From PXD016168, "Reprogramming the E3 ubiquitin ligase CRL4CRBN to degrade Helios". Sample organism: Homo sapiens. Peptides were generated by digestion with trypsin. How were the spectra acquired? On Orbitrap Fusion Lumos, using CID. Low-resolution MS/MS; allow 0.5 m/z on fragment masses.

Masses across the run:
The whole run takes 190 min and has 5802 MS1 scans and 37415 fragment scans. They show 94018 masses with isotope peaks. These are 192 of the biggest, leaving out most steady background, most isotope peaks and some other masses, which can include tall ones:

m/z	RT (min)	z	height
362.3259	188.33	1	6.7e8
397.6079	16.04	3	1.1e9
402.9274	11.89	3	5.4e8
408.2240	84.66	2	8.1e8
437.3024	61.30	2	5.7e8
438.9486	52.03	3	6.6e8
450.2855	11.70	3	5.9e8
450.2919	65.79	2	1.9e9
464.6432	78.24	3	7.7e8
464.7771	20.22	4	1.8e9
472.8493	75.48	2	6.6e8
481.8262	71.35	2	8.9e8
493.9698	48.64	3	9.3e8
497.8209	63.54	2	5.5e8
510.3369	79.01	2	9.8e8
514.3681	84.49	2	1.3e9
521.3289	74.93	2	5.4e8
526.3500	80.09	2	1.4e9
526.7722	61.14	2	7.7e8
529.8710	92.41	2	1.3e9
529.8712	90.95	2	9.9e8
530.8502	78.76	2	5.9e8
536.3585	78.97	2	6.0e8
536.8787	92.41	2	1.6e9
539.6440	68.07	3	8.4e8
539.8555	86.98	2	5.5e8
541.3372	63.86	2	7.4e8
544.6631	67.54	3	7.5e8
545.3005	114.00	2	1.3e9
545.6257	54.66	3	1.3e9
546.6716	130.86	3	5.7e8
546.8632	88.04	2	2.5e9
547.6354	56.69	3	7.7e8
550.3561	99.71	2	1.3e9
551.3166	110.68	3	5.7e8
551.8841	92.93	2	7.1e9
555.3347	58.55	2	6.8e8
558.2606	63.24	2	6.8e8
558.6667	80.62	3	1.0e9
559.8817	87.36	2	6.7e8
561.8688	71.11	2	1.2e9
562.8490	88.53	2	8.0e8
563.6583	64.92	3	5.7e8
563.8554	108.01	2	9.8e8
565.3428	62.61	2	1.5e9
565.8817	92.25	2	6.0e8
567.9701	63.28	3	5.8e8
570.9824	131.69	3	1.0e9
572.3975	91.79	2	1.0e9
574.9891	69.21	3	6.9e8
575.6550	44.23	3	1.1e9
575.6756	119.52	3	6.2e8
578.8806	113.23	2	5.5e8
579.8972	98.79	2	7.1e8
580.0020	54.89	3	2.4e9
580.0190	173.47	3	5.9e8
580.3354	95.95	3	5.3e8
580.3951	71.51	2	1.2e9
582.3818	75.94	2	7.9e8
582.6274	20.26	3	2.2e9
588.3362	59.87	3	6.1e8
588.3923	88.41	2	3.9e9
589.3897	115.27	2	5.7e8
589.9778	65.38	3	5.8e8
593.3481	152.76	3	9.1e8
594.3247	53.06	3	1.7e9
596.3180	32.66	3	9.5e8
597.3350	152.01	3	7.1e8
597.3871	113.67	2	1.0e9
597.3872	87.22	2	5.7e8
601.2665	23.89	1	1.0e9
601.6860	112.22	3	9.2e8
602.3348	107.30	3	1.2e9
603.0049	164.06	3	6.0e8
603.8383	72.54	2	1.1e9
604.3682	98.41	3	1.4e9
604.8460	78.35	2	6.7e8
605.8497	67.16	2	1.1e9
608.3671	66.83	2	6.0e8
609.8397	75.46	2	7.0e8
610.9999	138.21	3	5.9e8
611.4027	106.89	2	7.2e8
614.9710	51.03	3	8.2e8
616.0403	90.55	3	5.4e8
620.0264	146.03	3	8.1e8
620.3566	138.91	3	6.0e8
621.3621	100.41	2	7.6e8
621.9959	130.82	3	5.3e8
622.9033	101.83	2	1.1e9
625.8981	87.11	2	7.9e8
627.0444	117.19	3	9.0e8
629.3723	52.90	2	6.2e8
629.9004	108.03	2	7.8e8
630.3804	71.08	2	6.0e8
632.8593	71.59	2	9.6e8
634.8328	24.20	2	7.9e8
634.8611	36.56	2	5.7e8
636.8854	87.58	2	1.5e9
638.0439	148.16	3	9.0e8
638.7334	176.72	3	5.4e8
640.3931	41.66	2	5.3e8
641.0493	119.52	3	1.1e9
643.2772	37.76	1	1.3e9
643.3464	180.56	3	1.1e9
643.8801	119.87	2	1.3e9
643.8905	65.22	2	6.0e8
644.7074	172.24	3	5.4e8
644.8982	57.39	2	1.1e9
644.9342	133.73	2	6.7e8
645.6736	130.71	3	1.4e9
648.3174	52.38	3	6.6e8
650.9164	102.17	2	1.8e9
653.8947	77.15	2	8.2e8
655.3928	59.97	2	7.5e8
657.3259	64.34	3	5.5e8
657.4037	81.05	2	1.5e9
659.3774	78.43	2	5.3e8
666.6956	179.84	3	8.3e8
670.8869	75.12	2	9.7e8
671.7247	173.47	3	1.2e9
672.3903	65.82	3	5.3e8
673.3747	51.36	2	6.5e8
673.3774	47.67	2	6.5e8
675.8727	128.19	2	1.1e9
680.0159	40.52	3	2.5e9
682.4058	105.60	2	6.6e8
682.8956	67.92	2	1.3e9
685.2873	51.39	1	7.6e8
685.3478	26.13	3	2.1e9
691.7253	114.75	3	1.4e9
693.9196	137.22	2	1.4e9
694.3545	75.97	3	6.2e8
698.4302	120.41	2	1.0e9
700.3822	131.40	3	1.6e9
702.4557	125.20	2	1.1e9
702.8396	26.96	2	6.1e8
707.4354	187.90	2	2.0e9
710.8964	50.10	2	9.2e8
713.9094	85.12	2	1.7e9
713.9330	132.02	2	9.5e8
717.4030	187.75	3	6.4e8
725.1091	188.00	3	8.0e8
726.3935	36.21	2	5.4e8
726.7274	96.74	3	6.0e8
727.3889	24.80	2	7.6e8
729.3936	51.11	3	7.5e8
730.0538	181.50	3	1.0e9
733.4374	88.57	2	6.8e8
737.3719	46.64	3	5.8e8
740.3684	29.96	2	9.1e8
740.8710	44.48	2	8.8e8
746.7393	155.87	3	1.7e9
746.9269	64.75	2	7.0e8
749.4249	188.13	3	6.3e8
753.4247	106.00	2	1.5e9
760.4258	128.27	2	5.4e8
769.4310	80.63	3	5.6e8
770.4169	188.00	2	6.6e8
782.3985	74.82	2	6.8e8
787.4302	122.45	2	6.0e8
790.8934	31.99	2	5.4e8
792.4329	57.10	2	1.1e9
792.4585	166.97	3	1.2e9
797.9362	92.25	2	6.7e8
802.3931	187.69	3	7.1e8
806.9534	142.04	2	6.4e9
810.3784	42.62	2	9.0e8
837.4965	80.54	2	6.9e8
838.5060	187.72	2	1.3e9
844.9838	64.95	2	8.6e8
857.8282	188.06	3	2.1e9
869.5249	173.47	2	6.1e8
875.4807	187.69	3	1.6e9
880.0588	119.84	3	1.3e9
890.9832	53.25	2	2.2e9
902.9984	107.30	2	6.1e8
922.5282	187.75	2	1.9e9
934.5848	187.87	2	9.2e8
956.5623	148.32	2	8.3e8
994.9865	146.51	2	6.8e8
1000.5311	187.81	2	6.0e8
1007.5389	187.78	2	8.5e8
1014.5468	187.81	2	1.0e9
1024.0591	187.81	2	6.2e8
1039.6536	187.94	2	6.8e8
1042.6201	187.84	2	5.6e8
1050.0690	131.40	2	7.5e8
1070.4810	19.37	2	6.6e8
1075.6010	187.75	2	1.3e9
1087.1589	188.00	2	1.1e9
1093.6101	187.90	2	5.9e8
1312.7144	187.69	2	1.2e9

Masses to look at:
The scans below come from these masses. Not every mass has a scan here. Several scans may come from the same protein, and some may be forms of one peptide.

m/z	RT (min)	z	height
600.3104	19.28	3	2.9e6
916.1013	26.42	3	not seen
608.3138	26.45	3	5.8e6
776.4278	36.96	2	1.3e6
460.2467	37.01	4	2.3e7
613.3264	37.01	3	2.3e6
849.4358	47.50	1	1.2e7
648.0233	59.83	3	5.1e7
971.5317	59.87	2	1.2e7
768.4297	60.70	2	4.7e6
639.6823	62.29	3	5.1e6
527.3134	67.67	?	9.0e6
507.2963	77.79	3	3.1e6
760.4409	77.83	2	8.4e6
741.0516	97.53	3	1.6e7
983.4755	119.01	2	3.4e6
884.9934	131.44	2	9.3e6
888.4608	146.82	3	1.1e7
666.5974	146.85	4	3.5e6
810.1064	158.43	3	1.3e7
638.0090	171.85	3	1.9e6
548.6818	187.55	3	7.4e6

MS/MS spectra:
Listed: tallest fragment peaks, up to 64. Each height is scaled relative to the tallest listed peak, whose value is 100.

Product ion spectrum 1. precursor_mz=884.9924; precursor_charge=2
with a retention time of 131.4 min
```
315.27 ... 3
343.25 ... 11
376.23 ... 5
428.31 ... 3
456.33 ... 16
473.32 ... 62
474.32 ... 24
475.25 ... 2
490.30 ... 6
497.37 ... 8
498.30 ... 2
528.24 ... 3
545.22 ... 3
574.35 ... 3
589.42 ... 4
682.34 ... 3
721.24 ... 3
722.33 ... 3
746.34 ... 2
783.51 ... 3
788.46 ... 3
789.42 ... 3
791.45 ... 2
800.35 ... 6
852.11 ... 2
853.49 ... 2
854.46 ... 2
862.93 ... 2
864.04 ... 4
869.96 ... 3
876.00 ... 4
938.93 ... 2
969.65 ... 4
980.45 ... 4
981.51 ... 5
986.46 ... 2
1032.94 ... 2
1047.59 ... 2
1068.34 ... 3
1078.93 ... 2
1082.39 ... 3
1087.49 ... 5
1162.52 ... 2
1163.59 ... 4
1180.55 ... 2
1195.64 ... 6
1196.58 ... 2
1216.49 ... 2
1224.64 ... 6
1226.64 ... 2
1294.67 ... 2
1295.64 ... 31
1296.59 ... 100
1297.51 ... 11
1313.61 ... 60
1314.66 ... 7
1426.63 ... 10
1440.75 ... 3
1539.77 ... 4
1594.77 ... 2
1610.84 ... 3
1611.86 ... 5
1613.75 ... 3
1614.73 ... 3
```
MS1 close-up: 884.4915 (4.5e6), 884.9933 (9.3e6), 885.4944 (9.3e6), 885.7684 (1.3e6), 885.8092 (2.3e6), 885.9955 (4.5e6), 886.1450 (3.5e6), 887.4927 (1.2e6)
What it could be:
1. [TMT6plex]-LLPETVSPSAPSWR, 99%
Explained peaks:
- 315.27: a1
- 343.25: b1
- 428.31: a2
- 456.33: b2
- 528.24: y4-NH3
- 545.22: y4
- 682.34: b4
- 783.51: b5
- 800.35: y7
- 876.00: parent-H2O^2
- 969.65: b7
- 986.46: y9
- 1087.49: y10
- 1224.64: b10
- 1295.64: y12-H2O
- 1296.59: y12-NH3
- 1297.51: y12-NH3+i
- 1313.61: y12
- 1314.66: y12+i
- 1426.63: y13
- 1594.77: b13

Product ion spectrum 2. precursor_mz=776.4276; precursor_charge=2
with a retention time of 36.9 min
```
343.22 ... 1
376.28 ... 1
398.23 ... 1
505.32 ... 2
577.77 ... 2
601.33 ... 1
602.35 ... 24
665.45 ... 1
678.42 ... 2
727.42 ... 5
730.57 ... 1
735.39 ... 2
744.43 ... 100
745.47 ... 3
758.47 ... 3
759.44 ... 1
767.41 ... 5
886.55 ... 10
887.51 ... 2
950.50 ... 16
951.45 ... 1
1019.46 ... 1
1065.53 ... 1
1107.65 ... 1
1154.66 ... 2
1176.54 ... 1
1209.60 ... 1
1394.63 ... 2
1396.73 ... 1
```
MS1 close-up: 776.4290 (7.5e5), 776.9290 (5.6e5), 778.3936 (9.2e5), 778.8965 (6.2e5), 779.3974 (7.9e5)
What it could be:
1. [TMT6plex]-IGSN[Deamidated]GVEM[Oxidation]AAK[TMT6plex], 98%
Explained peaks:
- 343.22: b1
- 376.28: y1
- 602.35: b4
- 665.45: y4
- 758.47: b6
- 759.44: b6+i
- 767.41: parent-H2O^2
- 887.51: b7
- 950.50: y7
- 951.45: y7+i

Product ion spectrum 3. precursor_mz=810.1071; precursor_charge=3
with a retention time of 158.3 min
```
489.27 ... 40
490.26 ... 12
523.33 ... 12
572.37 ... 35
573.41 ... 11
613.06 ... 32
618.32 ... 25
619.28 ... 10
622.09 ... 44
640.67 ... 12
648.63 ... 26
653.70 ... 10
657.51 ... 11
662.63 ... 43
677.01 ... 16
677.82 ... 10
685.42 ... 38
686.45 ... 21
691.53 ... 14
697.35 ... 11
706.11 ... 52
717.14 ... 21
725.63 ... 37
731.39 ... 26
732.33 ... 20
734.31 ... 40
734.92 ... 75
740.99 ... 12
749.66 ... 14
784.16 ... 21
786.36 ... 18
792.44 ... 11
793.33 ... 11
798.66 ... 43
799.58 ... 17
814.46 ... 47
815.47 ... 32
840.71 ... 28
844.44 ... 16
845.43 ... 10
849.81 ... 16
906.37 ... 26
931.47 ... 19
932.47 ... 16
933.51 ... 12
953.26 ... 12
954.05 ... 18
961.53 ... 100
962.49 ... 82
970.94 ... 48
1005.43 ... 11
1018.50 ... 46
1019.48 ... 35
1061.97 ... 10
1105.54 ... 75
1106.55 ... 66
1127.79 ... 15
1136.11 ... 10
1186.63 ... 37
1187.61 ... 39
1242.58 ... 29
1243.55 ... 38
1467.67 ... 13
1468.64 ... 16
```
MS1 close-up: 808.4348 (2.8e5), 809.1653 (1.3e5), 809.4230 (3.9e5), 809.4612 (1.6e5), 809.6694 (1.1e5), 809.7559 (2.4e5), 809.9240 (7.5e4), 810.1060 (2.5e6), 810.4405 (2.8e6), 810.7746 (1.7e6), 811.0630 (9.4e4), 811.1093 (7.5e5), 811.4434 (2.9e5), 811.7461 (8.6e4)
What it could be:
1. [TMT6plex]-TIQIEFPQHSSSLLESLNR, 99%
Explained peaks:
- 489.27: y4
- 490.26: y4+i
- 572.37: b3
- 573.41: b3+i
- 618.32: y5
- 619.28: y5+i
- 622.09: y11^2
- 662.63: b9^2 or y17^3
- 677.01: y12-H2O^2
- 685.42: b4
- 686.45: b4+i
- 697.35: b10-NH3^2 or b10-H2O^2
- 706.11: b10^2
- 731.39: y6
- 734.31: y13^2
- 749.66: b11^2
- 814.46: b5
- 815.47: b5+i
- 844.44: y7
- 845.43: y7+i
- 931.47: y8
- 961.53: b6
- 970.94: b15^2
- 1018.50: y9
- 1019.48: y9+i
- 1105.54: y10
- 1106.55: y10+i
- 1127.79: b18^2
- 1186.63: b8
- 1242.58: y11
- 1467.67: y13

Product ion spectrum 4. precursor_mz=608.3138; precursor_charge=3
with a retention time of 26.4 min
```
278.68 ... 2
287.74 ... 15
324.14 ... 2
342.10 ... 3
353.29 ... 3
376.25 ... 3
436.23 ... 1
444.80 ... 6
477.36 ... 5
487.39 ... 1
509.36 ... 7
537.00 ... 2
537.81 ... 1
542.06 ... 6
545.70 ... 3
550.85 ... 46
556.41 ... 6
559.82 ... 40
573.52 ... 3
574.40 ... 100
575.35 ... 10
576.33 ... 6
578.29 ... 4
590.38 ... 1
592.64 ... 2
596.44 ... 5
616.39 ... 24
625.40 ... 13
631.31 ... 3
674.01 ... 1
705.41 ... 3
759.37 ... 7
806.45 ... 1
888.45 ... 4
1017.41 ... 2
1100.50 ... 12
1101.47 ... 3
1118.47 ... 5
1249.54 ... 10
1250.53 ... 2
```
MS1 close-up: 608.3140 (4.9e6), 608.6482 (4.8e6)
What it could be:
1. [TMT6plex]-TGDQQEETMPTK[TMT6plex], 99%
Explained peaks:
- 287.74: y3^2
- 353.29: y4^2
- 376.25: y1
- 444.80: b6^2
- 477.36: y2
- 509.36: b7^2
- 550.85: b8-H2O^2
- 556.41: y3-H2O
- 559.82: b8^2
- 574.40: y3
- 575.35: y3+i
- 616.39: b9-H2O^2
- 625.40: b9^2
- 631.31: b4
- 705.41: y4
- 759.37: b5
- 806.45: y5
- 888.45: b6
- 1017.41: b7
- 1100.50: b8-H2O
- 1118.47: b8
- 1249.54: b9
- 1250.53: b9+i

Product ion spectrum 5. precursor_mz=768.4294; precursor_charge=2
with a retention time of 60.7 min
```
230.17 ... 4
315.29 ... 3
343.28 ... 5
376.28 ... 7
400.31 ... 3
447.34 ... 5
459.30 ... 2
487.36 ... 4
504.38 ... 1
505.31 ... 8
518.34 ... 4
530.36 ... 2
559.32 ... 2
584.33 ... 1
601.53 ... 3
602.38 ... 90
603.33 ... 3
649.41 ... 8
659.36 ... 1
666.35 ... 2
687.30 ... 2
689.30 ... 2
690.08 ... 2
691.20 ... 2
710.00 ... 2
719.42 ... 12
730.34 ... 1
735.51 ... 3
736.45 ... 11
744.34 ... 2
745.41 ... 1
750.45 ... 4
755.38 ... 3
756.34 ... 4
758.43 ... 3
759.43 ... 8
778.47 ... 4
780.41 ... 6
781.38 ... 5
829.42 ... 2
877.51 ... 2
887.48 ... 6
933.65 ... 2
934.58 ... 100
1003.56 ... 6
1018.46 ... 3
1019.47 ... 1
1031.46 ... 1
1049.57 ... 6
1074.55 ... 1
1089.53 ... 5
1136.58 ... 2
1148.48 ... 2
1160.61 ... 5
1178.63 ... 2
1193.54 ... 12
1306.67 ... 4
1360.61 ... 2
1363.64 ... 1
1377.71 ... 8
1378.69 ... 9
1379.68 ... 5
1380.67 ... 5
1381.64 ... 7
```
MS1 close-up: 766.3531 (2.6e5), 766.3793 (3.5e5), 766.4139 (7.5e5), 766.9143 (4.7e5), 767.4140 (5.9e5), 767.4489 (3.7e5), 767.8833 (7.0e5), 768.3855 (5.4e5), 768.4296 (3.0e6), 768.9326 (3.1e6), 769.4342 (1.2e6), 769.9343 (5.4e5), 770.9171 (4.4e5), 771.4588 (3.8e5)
Compared with scan 2, the neutral mass is about 16.00 Da lighter. Recurring here: scan 2's b1, b4, b6, b7 and y1. Moved by the same mass: that scan's y4 to 649.41, y7 to 934.58.
What it could be:
1. [TMT6plex]-IGSN[Deamidated]GVEMAAK[TMT6plex], 99%
Explained peaks:
- 315.29: a1
- 343.28: b1
- 376.28: y1
- 400.31: b2
- 447.34: y2
- 459.30: a3
- 487.36: b3
- 518.34: y3
- 584.33: b4-H2O
- 602.38: b4
- 603.33: b4+i
- 649.41: y4
- 659.36: b5
- 758.43: b6
- 759.43: parent-H2O^2
- 778.47: y5
- 887.48: b7
- 934.58: y7
- 1018.46: b8
- 1019.47: b8+i
- 1049.57: y8
- 1089.53: b9
- 1136.58: y9
- 1160.61: b10
- 1193.54: y10

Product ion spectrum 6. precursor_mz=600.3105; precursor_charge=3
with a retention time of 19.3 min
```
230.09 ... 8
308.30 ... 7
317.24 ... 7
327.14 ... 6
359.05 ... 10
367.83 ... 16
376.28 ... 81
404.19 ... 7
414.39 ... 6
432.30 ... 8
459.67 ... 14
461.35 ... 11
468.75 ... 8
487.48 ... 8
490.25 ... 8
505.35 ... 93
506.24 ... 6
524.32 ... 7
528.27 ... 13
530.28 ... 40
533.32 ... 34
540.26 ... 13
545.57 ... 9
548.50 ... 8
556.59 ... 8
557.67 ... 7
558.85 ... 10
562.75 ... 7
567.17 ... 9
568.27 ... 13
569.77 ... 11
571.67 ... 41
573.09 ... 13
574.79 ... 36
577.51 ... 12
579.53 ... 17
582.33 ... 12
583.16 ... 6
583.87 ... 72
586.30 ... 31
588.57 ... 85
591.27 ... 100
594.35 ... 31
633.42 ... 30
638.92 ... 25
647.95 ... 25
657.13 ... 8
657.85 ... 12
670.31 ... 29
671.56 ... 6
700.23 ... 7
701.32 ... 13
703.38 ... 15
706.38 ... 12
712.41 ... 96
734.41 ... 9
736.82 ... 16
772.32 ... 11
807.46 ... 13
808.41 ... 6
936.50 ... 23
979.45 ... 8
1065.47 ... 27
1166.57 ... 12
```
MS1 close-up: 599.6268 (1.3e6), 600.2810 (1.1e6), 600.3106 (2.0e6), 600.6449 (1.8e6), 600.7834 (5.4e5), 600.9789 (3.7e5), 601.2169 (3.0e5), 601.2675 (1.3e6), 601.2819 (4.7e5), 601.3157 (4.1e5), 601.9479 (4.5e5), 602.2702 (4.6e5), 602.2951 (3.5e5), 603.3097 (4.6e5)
What it could be:
1. [TMT6plex]-M[Oxidation]VTETEETQEK[TMT6plex], 99%
Explained peaks:
- 317.24: y3^2
- 367.83: y4^2
- 376.28: y1
- 404.19: b5^2
- 432.30: y5^2
- 468.75: b6^2
- 487.48: y2-H2O
- 505.35: y2
- 506.24: y2+i
- 524.32: b7-H2O^2
- 533.32: b7^2
- 574.79: b8-H2O^2
- 583.87: b8^2
- 594.35: parent-H2O^3
- 633.42: y3
- 638.92: b9-H2O^2
- 647.95: b9^2
- 706.38: b4
- 734.41: y4
- 807.46: b5
- 808.41: b5+i
- 936.50: b6
- 1065.47: b7
- 1166.57: b8

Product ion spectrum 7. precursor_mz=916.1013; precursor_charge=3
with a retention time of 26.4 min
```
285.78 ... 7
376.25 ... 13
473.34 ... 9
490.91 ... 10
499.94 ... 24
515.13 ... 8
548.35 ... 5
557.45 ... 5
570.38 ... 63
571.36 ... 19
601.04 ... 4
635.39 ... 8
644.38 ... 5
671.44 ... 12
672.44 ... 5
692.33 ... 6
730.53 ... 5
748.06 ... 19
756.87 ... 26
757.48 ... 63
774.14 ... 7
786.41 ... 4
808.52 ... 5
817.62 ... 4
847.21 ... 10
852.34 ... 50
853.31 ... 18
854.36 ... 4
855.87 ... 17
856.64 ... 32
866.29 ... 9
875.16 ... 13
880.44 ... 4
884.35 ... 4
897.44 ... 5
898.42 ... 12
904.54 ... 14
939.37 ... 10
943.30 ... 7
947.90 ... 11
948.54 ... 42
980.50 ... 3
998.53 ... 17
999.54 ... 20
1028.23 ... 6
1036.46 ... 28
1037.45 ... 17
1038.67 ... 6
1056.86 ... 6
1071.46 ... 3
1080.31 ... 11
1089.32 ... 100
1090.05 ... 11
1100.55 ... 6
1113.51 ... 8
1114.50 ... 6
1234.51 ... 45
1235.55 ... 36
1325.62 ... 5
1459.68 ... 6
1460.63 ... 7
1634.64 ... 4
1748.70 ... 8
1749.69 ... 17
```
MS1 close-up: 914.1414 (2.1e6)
What it could be:
1. [TMT6plex]-SSGSSGC[Carbamidomethyl]PSPTPQSSDPDDTPPK[TMT6plex], 99%
Explained peaks:
- 285.78: y3^2
- 376.25: y1
- 473.34: y2
- 499.94: y7^2
- 548.35: b4
- 557.45: y8^2
- 570.38: y3
- 571.36: y3+i
- 601.04: y9^2
- 635.39: b5
- 644.38: y10^2
- 671.44: y4
- 672.44: y4+i
- 692.33: b6
- 730.53: b13^2
- 748.06: y12-H2O^2
- 756.87: y12^2
- 774.14: b14^2
- 786.41: y5
- 808.52: b15-H2O^2
- 817.62: b15^2
- 852.34: b7
- 853.31: b7+i
- 855.87: y14^2
- 875.16: b16^2
- 939.37: y16-NH3^2 or y16-H2O^2
- 947.90: y16^2
- 980.50: y7-H2O
- 998.53: y7
- 1028.23: y17^2
- 1036.46: b9
- 1037.45: b9+i
- 1089.32: b20^2
- 1113.51: y8
- 1114.50: y8+i
- 1234.51: b11
- 1235.55: b11+i
- 1459.68: b13
- 1460.63: b13+i
- 1748.70: b16

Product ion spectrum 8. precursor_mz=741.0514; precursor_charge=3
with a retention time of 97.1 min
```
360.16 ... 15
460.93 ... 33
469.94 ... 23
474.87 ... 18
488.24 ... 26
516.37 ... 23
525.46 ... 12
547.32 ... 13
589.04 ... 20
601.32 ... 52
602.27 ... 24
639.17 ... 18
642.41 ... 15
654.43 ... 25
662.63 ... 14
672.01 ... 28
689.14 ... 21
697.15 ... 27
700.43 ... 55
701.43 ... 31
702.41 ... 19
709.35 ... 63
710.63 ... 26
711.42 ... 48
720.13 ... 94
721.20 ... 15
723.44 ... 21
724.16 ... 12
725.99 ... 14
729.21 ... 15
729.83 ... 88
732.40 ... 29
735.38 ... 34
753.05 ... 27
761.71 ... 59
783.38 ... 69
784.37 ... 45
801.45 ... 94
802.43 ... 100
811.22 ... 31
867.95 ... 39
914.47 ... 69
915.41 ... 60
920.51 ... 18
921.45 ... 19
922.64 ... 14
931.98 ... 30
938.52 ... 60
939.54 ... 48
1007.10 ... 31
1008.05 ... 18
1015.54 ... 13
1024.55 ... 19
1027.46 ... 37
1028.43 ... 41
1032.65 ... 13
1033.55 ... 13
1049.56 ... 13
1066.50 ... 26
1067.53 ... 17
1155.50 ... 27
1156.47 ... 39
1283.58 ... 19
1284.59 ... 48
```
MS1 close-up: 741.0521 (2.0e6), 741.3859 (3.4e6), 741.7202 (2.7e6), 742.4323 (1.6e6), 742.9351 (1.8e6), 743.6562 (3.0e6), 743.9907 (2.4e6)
What it could be:
1. [TMT6plex]-YNFEMLQQHTVLQGQR, 99%
Explained peaks:
- 360.16: y3
- 469.94: y8^2
- 488.24: y4
- 601.32: y5
- 602.27: y5+i
- 642.41: b8^2
- 654.43: b3 or y11^2
- 700.43: y6
- 701.43: y6+i
- 720.13: y12^2
- 735.38: parent-H2O^3
- 761.71: b10^2
- 783.38: b4
- 801.45: y7
- 811.22: b11^2
- 914.47: b5
- 920.51: y8-H2O
- 921.45: y8-NH3
- 922.64: y8-NH3+i
- 938.52: y8
- 1027.46: b6
- 1049.56: y9-NH3
- 1066.50: y9
- 1067.53: y9+i
- 1155.50: b7
- 1283.58: b8

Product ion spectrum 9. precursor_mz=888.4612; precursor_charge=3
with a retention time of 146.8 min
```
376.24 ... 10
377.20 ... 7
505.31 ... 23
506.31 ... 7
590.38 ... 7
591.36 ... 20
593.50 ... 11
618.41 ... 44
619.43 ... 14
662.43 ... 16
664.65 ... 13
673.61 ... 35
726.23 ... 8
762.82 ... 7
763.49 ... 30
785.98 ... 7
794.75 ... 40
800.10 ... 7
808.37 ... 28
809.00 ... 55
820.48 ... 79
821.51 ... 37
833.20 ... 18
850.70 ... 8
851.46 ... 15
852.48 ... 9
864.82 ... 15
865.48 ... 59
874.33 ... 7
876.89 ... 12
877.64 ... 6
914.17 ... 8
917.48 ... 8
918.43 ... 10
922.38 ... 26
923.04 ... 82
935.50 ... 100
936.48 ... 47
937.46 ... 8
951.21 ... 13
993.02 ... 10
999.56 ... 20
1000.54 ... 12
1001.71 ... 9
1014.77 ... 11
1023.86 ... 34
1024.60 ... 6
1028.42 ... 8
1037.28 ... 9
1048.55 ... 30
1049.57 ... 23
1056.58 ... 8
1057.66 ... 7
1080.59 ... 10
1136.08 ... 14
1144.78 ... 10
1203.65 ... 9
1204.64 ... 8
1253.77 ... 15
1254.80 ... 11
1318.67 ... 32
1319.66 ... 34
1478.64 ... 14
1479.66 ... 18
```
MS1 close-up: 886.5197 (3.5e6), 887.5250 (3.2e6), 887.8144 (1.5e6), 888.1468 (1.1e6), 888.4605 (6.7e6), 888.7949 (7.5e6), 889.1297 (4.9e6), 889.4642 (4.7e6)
What it could be:
1. [TMT6plex]-FQLPGNIGFDC[Carbamidomethyl]HLN[Deamidated]GTASQK[TMT6plex], 98%
Explained peaks:
- 376.24: y1
- 505.31: b2
- 506.31: b2+i
- 590.38: a3
- 591.36: y3
- 593.50: y9^2 or y14^3
- 618.41: b3
- 619.43: b3+i
- 662.43: y4
- 673.61: y10^2
- 763.49: y5
- 808.37: b12^2
- 820.48: y6
- 821.51: y6+i
- 833.20: y13^2
- 864.82: b13^2
- 917.48: y7-H2O
- 918.43: y7-NH3
- 922.38: b14^2
- 935.50: y7
- 936.48: y7+i
- 951.21: b15^2
- 999.56: b7
- 1000.54: b7+i
- 1023.86: y17^2
- 1037.28: b17^2
- 1048.55: y8
- 1049.57: y8+i
- 1056.58: b8
- 1057.66: b8+i
- 1144.78: b19^2
- 1203.65: b9
- 1204.64: b9+i
- 1318.67: b10
- 1478.64: b11

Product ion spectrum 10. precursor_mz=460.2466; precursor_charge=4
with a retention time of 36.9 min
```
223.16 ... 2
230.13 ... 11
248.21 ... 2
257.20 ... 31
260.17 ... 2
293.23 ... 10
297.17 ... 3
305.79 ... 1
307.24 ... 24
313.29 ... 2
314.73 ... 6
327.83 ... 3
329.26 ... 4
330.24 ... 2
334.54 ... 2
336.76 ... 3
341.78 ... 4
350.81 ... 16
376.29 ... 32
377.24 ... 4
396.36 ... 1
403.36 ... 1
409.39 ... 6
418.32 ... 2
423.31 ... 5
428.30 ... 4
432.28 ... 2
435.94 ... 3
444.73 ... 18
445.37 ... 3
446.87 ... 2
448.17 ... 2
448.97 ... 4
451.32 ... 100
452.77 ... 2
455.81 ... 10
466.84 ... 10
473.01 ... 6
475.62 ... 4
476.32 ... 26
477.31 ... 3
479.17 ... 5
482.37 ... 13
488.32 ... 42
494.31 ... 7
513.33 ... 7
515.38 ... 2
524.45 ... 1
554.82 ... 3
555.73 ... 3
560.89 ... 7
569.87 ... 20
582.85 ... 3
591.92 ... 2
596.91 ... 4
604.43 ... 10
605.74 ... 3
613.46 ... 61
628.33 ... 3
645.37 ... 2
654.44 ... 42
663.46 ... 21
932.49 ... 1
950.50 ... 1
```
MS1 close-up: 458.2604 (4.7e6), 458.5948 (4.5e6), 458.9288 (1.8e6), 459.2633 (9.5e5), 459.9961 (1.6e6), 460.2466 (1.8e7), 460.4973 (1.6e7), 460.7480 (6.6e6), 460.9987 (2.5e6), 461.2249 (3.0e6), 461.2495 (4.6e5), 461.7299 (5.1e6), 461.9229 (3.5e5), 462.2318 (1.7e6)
What it could be:
1. [TMT6plex]-VFHSYSPYDHK[TMT6plex], 99%
Explained peaks:
- 257.20: y2^2
- 307.24: b3^2
- 329.26: b1
- 350.81: b4^2
- 376.29: y1
- 377.24: y1+i
- 432.28: b5^2
- 444.73: y5^2
- 455.81: parent-H2O^4
- 466.84: b6-H2O^2
- 476.32: b2
- 477.31: b2+i
- 488.32: y6^2
- 513.33: y2
- 569.87: y7^2
- 604.43: y8-H2O^2
- 613.46: b3 or y8^2
- 628.33: y3
- 654.44: b9-H2O^2
- 663.46: b9^2
- 950.50: b6

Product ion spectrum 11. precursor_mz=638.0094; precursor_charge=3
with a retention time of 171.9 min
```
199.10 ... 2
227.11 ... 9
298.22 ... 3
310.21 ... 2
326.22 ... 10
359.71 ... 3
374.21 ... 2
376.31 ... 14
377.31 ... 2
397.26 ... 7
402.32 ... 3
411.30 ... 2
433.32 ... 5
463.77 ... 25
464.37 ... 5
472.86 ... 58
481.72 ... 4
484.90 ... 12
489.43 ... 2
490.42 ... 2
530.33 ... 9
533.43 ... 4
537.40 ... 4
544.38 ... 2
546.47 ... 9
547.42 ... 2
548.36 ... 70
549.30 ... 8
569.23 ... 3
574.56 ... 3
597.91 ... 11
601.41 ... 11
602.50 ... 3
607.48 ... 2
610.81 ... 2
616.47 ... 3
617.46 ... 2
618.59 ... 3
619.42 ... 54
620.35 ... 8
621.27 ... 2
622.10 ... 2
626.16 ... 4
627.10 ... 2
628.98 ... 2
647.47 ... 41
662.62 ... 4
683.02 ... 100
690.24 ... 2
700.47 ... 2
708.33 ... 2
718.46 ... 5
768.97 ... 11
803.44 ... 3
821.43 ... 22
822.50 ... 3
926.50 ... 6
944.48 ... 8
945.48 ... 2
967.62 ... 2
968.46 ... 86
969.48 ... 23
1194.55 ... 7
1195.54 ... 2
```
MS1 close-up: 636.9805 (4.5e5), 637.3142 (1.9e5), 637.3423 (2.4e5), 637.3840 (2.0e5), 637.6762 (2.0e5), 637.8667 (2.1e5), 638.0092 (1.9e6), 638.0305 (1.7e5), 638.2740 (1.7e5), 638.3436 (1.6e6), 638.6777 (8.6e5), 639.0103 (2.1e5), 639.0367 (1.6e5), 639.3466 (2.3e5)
What it could be:
1. [TMT6plex]-DFESLFPEVAN[Deamidated]GK[TMT6plex], 99%
Explained peaks:
- 310.21: y4^2
- 359.71: y5^2
- 376.31: y1
- 377.31: y1+i
- 433.32: y2
- 463.77: y7-H2O^2
- 472.86: y7^2
- 484.90: b6^2
- 530.33: y3-H2O
- 533.43: b7^2
- 537.40: y8-H2O^2
- 546.47: y8^2
- 548.36: y3
- 549.30: y3+i
- 597.91: b8^2
- 601.41: y4-H2O
- 602.50: y4-H2O+i
- 619.42: y4
- 620.35: y4+i
- 647.47: b9^2
- 683.02: b10^2
- 700.47: y5-H2O
- 708.33: b4
- 718.46: y5
- 768.97: b12^2
- 803.44: b5-H2O
- 821.43: b5
- 822.50: b5+i
- 926.50: y7-H2O
- 944.48: y7
- 945.48: y7+i
- 968.46: b6
- 969.48: b6+i
- 1194.55: b8
- 1195.54: b8+i

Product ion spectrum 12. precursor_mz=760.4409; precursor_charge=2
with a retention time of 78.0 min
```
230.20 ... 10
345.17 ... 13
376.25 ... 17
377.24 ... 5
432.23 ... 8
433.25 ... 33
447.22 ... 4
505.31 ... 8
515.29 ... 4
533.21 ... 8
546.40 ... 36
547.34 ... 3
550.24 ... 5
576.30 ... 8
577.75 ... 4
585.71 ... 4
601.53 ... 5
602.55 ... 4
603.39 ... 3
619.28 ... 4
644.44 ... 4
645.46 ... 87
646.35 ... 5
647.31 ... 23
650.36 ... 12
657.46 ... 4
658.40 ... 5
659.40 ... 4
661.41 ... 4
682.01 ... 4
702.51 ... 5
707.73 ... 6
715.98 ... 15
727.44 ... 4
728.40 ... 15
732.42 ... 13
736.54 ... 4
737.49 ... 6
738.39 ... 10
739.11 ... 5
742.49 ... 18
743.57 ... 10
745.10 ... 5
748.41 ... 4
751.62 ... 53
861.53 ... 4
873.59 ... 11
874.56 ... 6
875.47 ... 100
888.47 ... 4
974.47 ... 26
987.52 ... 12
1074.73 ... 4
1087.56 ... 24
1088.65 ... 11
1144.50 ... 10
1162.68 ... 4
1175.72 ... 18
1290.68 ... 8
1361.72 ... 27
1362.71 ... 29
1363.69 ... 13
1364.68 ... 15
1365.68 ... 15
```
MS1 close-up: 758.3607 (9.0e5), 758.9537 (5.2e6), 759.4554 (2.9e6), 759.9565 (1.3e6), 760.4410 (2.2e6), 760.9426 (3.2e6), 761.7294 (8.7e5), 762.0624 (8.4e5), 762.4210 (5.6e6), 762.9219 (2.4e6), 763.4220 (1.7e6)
What it could be:
1. [TMT6plex]-DSTNLDVLGK[TMT6plex], 99%
Explained peaks:
- 345.17: b1
- 376.25: y1
- 377.24: y1+i
- 432.23: b2
- 433.25: y2
- 505.31: a3
- 515.29: b3-H2O
- 533.21: b3
- 546.40: y3
- 547.34: y3+i
- 619.28: a4
- 645.46: y4
- 646.35: y4+i
- 647.31: b4
- 732.42: a5
- 742.49: y5-H2O
- 743.57: y5-H2O+i
- 751.62: parent-H2O^2
- 873.59: y6
- 874.56: y6+i
- 875.47: b6
- 974.47: b7
- 987.52: y7
- 1087.56: b8
- 1088.65: y8
- 1144.50: b9
- 1175.72: y9

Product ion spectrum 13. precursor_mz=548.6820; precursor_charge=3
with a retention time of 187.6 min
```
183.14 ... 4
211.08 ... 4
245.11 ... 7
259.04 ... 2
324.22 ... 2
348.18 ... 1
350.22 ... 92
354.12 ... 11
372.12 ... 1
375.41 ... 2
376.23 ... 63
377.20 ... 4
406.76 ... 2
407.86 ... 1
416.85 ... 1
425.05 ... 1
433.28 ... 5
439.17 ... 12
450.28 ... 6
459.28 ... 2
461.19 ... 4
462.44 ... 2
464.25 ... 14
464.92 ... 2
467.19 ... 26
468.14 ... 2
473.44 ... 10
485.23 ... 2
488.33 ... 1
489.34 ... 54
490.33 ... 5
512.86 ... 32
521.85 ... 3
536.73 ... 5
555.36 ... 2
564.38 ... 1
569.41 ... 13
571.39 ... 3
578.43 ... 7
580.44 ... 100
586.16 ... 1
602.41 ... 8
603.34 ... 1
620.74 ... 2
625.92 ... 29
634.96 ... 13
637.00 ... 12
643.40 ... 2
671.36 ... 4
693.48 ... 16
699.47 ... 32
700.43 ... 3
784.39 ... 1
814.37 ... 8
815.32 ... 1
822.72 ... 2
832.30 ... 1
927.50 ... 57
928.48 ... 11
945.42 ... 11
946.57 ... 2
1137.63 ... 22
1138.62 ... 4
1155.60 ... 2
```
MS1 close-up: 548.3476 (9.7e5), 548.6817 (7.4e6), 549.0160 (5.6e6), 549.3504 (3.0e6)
What it could be:
1. EELLPHLLPLLK[TMT6plex], 99%
Explained peaks:
- 245.11: y2^2
- 350.22: y4^2
- 354.12: b3-H2O
- 376.23: y1
- 377.20: y1+i
- 406.76: y5^2
- 464.25: b8-H2O^2
- 467.19: b4-H2O
- 468.14: b4-H2O+i
- 473.44: b8^2
- 489.34: y2
- 490.33: y2+i
- 512.86: b9-H2O^2
- 521.85: b9^2
- 569.41: b10-H2O^2
- 571.39: y8-H2O^2
- 578.43: b10^2
- 580.44: y8^2
- 602.41: y3
- 603.34: y3+i
- 625.92: b11-H2O^2
- 634.96: b11^2
- 637.00: y9^2
- 693.48: y10^2
- 699.47: y4
- 700.43: y4+i
- 814.37: b7-H2O
- 815.32: b7-H2O+i
- 927.50: b8-H2O
- 928.48: b8-H2O+i
- 945.42: b8
- 946.57: b8+i
- 1137.63: b10-H2O
- 1138.62: b10-H2O+i
- 1155.60: b10

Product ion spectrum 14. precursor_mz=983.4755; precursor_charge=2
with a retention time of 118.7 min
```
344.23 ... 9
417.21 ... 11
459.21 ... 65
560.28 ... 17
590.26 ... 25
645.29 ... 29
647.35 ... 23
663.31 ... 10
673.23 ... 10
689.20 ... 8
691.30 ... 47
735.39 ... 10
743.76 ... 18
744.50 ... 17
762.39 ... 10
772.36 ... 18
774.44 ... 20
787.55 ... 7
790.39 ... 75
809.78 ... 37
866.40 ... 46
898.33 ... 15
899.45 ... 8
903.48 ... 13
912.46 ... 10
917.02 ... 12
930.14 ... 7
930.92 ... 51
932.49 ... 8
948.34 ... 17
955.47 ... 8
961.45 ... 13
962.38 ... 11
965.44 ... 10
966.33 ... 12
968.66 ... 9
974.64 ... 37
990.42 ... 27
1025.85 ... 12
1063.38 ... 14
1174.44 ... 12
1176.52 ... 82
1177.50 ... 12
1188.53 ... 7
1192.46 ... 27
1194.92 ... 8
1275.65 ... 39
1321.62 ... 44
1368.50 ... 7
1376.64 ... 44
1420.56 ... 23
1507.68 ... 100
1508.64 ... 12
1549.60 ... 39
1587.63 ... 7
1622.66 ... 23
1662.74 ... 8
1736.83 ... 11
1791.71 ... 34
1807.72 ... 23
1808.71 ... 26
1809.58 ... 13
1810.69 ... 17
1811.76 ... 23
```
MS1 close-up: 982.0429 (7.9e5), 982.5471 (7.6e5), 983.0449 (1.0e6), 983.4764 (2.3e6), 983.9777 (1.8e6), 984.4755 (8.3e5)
What it could be:
1. [TMT6plex]-NDMTVWSEEVEIER, 99%
Explained peaks:
- 344.23: b1
- 417.21: y3
- 459.21: b2
- 590.26: b3
- 645.29: y5
- 663.31: a4
- 673.23: b4-H2O
- 691.30: b4
- 762.39: a5
- 772.36: b5-H2O
- 774.44: y6
- 790.39: b5
- 903.48: y7
- 974.64: parent-H2O^2
- 990.42: y8
- 1063.38: b7
- 1174.44: b8-H2O
- 1176.52: y9
- 1177.50: y9+i
- 1192.46: b8
- 1275.65: y10
- 1321.62: b9
- 1376.64: y11
- 1420.56: b10
- 1507.68: y12
- 1508.64: y12+i
- 1549.60: b11
- 1622.66: y13
- 1662.74: b12
- 1791.71: b13

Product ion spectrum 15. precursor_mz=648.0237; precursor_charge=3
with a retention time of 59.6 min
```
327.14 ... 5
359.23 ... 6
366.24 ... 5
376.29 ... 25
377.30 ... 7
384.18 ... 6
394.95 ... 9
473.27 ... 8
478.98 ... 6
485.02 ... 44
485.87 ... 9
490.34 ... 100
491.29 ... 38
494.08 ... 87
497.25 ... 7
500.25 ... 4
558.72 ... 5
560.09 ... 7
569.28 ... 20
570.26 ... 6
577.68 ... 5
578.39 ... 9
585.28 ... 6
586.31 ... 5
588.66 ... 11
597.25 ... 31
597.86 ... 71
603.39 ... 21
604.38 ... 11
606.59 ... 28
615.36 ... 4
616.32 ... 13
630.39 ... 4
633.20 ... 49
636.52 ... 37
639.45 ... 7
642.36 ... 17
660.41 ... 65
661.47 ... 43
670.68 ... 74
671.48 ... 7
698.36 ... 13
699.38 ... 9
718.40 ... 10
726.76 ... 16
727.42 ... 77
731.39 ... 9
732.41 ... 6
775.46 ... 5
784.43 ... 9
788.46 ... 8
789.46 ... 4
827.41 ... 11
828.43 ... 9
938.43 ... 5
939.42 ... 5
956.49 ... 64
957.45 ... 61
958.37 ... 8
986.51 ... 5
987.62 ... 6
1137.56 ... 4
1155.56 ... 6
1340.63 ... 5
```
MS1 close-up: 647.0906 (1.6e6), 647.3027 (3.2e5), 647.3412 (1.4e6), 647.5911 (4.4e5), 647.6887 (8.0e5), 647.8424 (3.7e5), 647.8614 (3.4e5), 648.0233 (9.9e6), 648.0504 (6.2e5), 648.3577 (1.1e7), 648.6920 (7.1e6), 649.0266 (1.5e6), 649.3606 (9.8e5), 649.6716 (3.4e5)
What it could be:
1. [TMT6plex]-EPIEEEPTGAGLNK[TMT6plex], 99%
Explained peaks:
- 366.24: y5^2
- 376.29: y1
- 377.30: y1+i
- 394.95: y6^2
- 473.27: y2-NH3
- 490.34: y2
- 491.29: y2+i
- 494.08: y8^2
- 569.28: b3
- 570.26: b3+i
- 585.28: y3-H2O
- 597.25: b9-H2O^2
- 603.39: y3
- 604.38: y3+i
- 606.59: b9^2
- 660.41: y4
- 670.68: b11^2
- 698.36: b4
- 726.76: b12^2
- 731.39: y5
- 732.41: y5+i
- 788.46: y6
- 789.46: y6+i
- 827.41: b5
- 938.43: b6-H2O
- 956.49: b6
- 986.51: y8

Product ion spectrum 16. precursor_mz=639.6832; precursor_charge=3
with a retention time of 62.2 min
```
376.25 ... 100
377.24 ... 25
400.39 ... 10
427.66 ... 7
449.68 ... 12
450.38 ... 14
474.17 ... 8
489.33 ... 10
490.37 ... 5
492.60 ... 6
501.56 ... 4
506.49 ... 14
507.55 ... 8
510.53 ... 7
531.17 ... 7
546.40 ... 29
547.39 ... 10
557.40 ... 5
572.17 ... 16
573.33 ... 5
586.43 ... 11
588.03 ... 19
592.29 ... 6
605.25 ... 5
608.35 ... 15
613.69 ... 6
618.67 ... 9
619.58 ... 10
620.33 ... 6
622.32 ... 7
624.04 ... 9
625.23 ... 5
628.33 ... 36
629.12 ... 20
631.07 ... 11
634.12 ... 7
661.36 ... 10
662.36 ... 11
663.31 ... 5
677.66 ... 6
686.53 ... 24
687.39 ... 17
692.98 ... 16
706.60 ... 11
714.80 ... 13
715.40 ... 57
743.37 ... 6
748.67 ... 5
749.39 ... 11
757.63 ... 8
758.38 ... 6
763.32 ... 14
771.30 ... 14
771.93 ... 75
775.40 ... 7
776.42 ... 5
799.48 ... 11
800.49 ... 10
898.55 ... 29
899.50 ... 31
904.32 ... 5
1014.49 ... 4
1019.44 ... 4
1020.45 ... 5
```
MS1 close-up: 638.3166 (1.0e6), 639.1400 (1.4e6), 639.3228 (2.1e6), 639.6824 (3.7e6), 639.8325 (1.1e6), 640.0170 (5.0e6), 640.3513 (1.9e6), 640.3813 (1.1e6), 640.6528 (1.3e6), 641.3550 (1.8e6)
What it could be:
1. [TMT6plex]-QAQELVDENDGLK[TMT6plex], 99%
Explained peaks:
- 376.25: y1
- 377.24: y1+i
- 449.68: b6^2
- 489.33: y2
- 510.53: y7^2
- 546.40: y3
- 547.39: y3+i
- 557.40: b3
- 572.17: b8^2
- 628.33: b9^2
- 661.36: y4
- 686.53: b10^2 or b4
- 714.80: b11^2
- 775.40: y5
- 799.48: b5
- 898.55: b6
- 1019.44: y7

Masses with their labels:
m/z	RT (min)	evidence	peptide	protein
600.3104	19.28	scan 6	[TMT6plex]-M[Oxidation]VTETEETQEK[TMT6plex]	SDE2
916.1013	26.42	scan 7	[TMT6plex]-SSGSSGC[Carbamidomethyl]PSPTPQSSDPDDTPPK[TMT6plex]	CBX6
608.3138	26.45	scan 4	[TMT6plex]-TGDQQEETMPTK[TMT6plex]	BUB1B
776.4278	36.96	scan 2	[TMT6plex]-IGSN[Deamidated]GVEM[Oxidation]AAK[TMT6plex]	SDE2
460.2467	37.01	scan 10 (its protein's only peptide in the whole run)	[TMT6plex]-VFHSYSPYDHK[TMT6plex]	CDKAL1 (rests on one peptide)
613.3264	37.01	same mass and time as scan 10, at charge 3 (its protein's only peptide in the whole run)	[TMT6plex]-VFHSYSPYDHK[TMT6plex]	CDKAL1 (rests on one peptide)
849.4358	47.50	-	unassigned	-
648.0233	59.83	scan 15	[TMT6plex]-EPIEEEPTGAGLNK[TMT6plex]	SDE2
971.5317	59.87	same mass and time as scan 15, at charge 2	[TMT6plex]-EPIEEEPTGAGLNK[TMT6plex]	SDE2
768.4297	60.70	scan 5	[TMT6plex]-IGSN[Deamidated]GVEMAAK[TMT6plex]	SDE2
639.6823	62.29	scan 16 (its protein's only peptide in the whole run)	[TMT6plex]-QAQELVDENDGLK[TMT6plex]	CEP89 (rests on one peptide)
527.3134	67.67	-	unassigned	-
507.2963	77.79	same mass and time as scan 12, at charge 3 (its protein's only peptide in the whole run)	[TMT6plex]-DSTNLDVLGK[TMT6plex]	DUSP7 (rests on one peptide)
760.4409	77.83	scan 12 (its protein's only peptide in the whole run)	[TMT6plex]-DSTNLDVLGK[TMT6plex]	DUSP7 (rests on one peptide)
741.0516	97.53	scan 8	[TMT6plex]-YNFEMLQQHTVLQGQR	PMS2
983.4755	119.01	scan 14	[TMT6plex]-NDMTVWSEEVEIER	MMADHC
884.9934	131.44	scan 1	[TMT6plex]-LLPETVSPSAPSWR	CBX6
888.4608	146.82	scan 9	[TMT6plex]-FQLPGNIGFDC[Carbamidomethyl]HLN[Deamidated]GTASQK[TMT6plex]	MMADHC
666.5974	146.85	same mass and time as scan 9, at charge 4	[TMT6plex]-FQLPGNIGFDC[Carbamidomethyl]HLN[Deamidated]GTASQK[TMT6plex]	MMADHC
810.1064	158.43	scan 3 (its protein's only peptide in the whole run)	[TMT6plex]-TIQIEFPQHSSSLLESLNR	ZBTB9 (rests on one peptide)
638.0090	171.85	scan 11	[TMT6plex]-DFESLFPEVAN[Deamidated]GK[TMT6plex]	MMADHC
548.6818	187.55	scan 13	EELLPHLLPLLK[TMT6plex]	TNPO2

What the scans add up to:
- Scans 1 and 7: 2 peptides of Chromobox protein homolog 6 (CBX6, O95503). These scans cover residues 272-308 of its 412 residues.
- Scans 2, 5, 6 and 15: 3 peptides of Splicing regulator SDE2 (SDE2, Q6IQ49). These scans cover residues 251-261, 312-322 and 328-341 of its 451 residues.
- Scans 9, 11 and 14: 3 peptides of Cobalamin trafficking protein CblD (MMADHC, Q9H3L0). These scans cover residues 72-91, 160-172 and 184-197 of its 296 residues.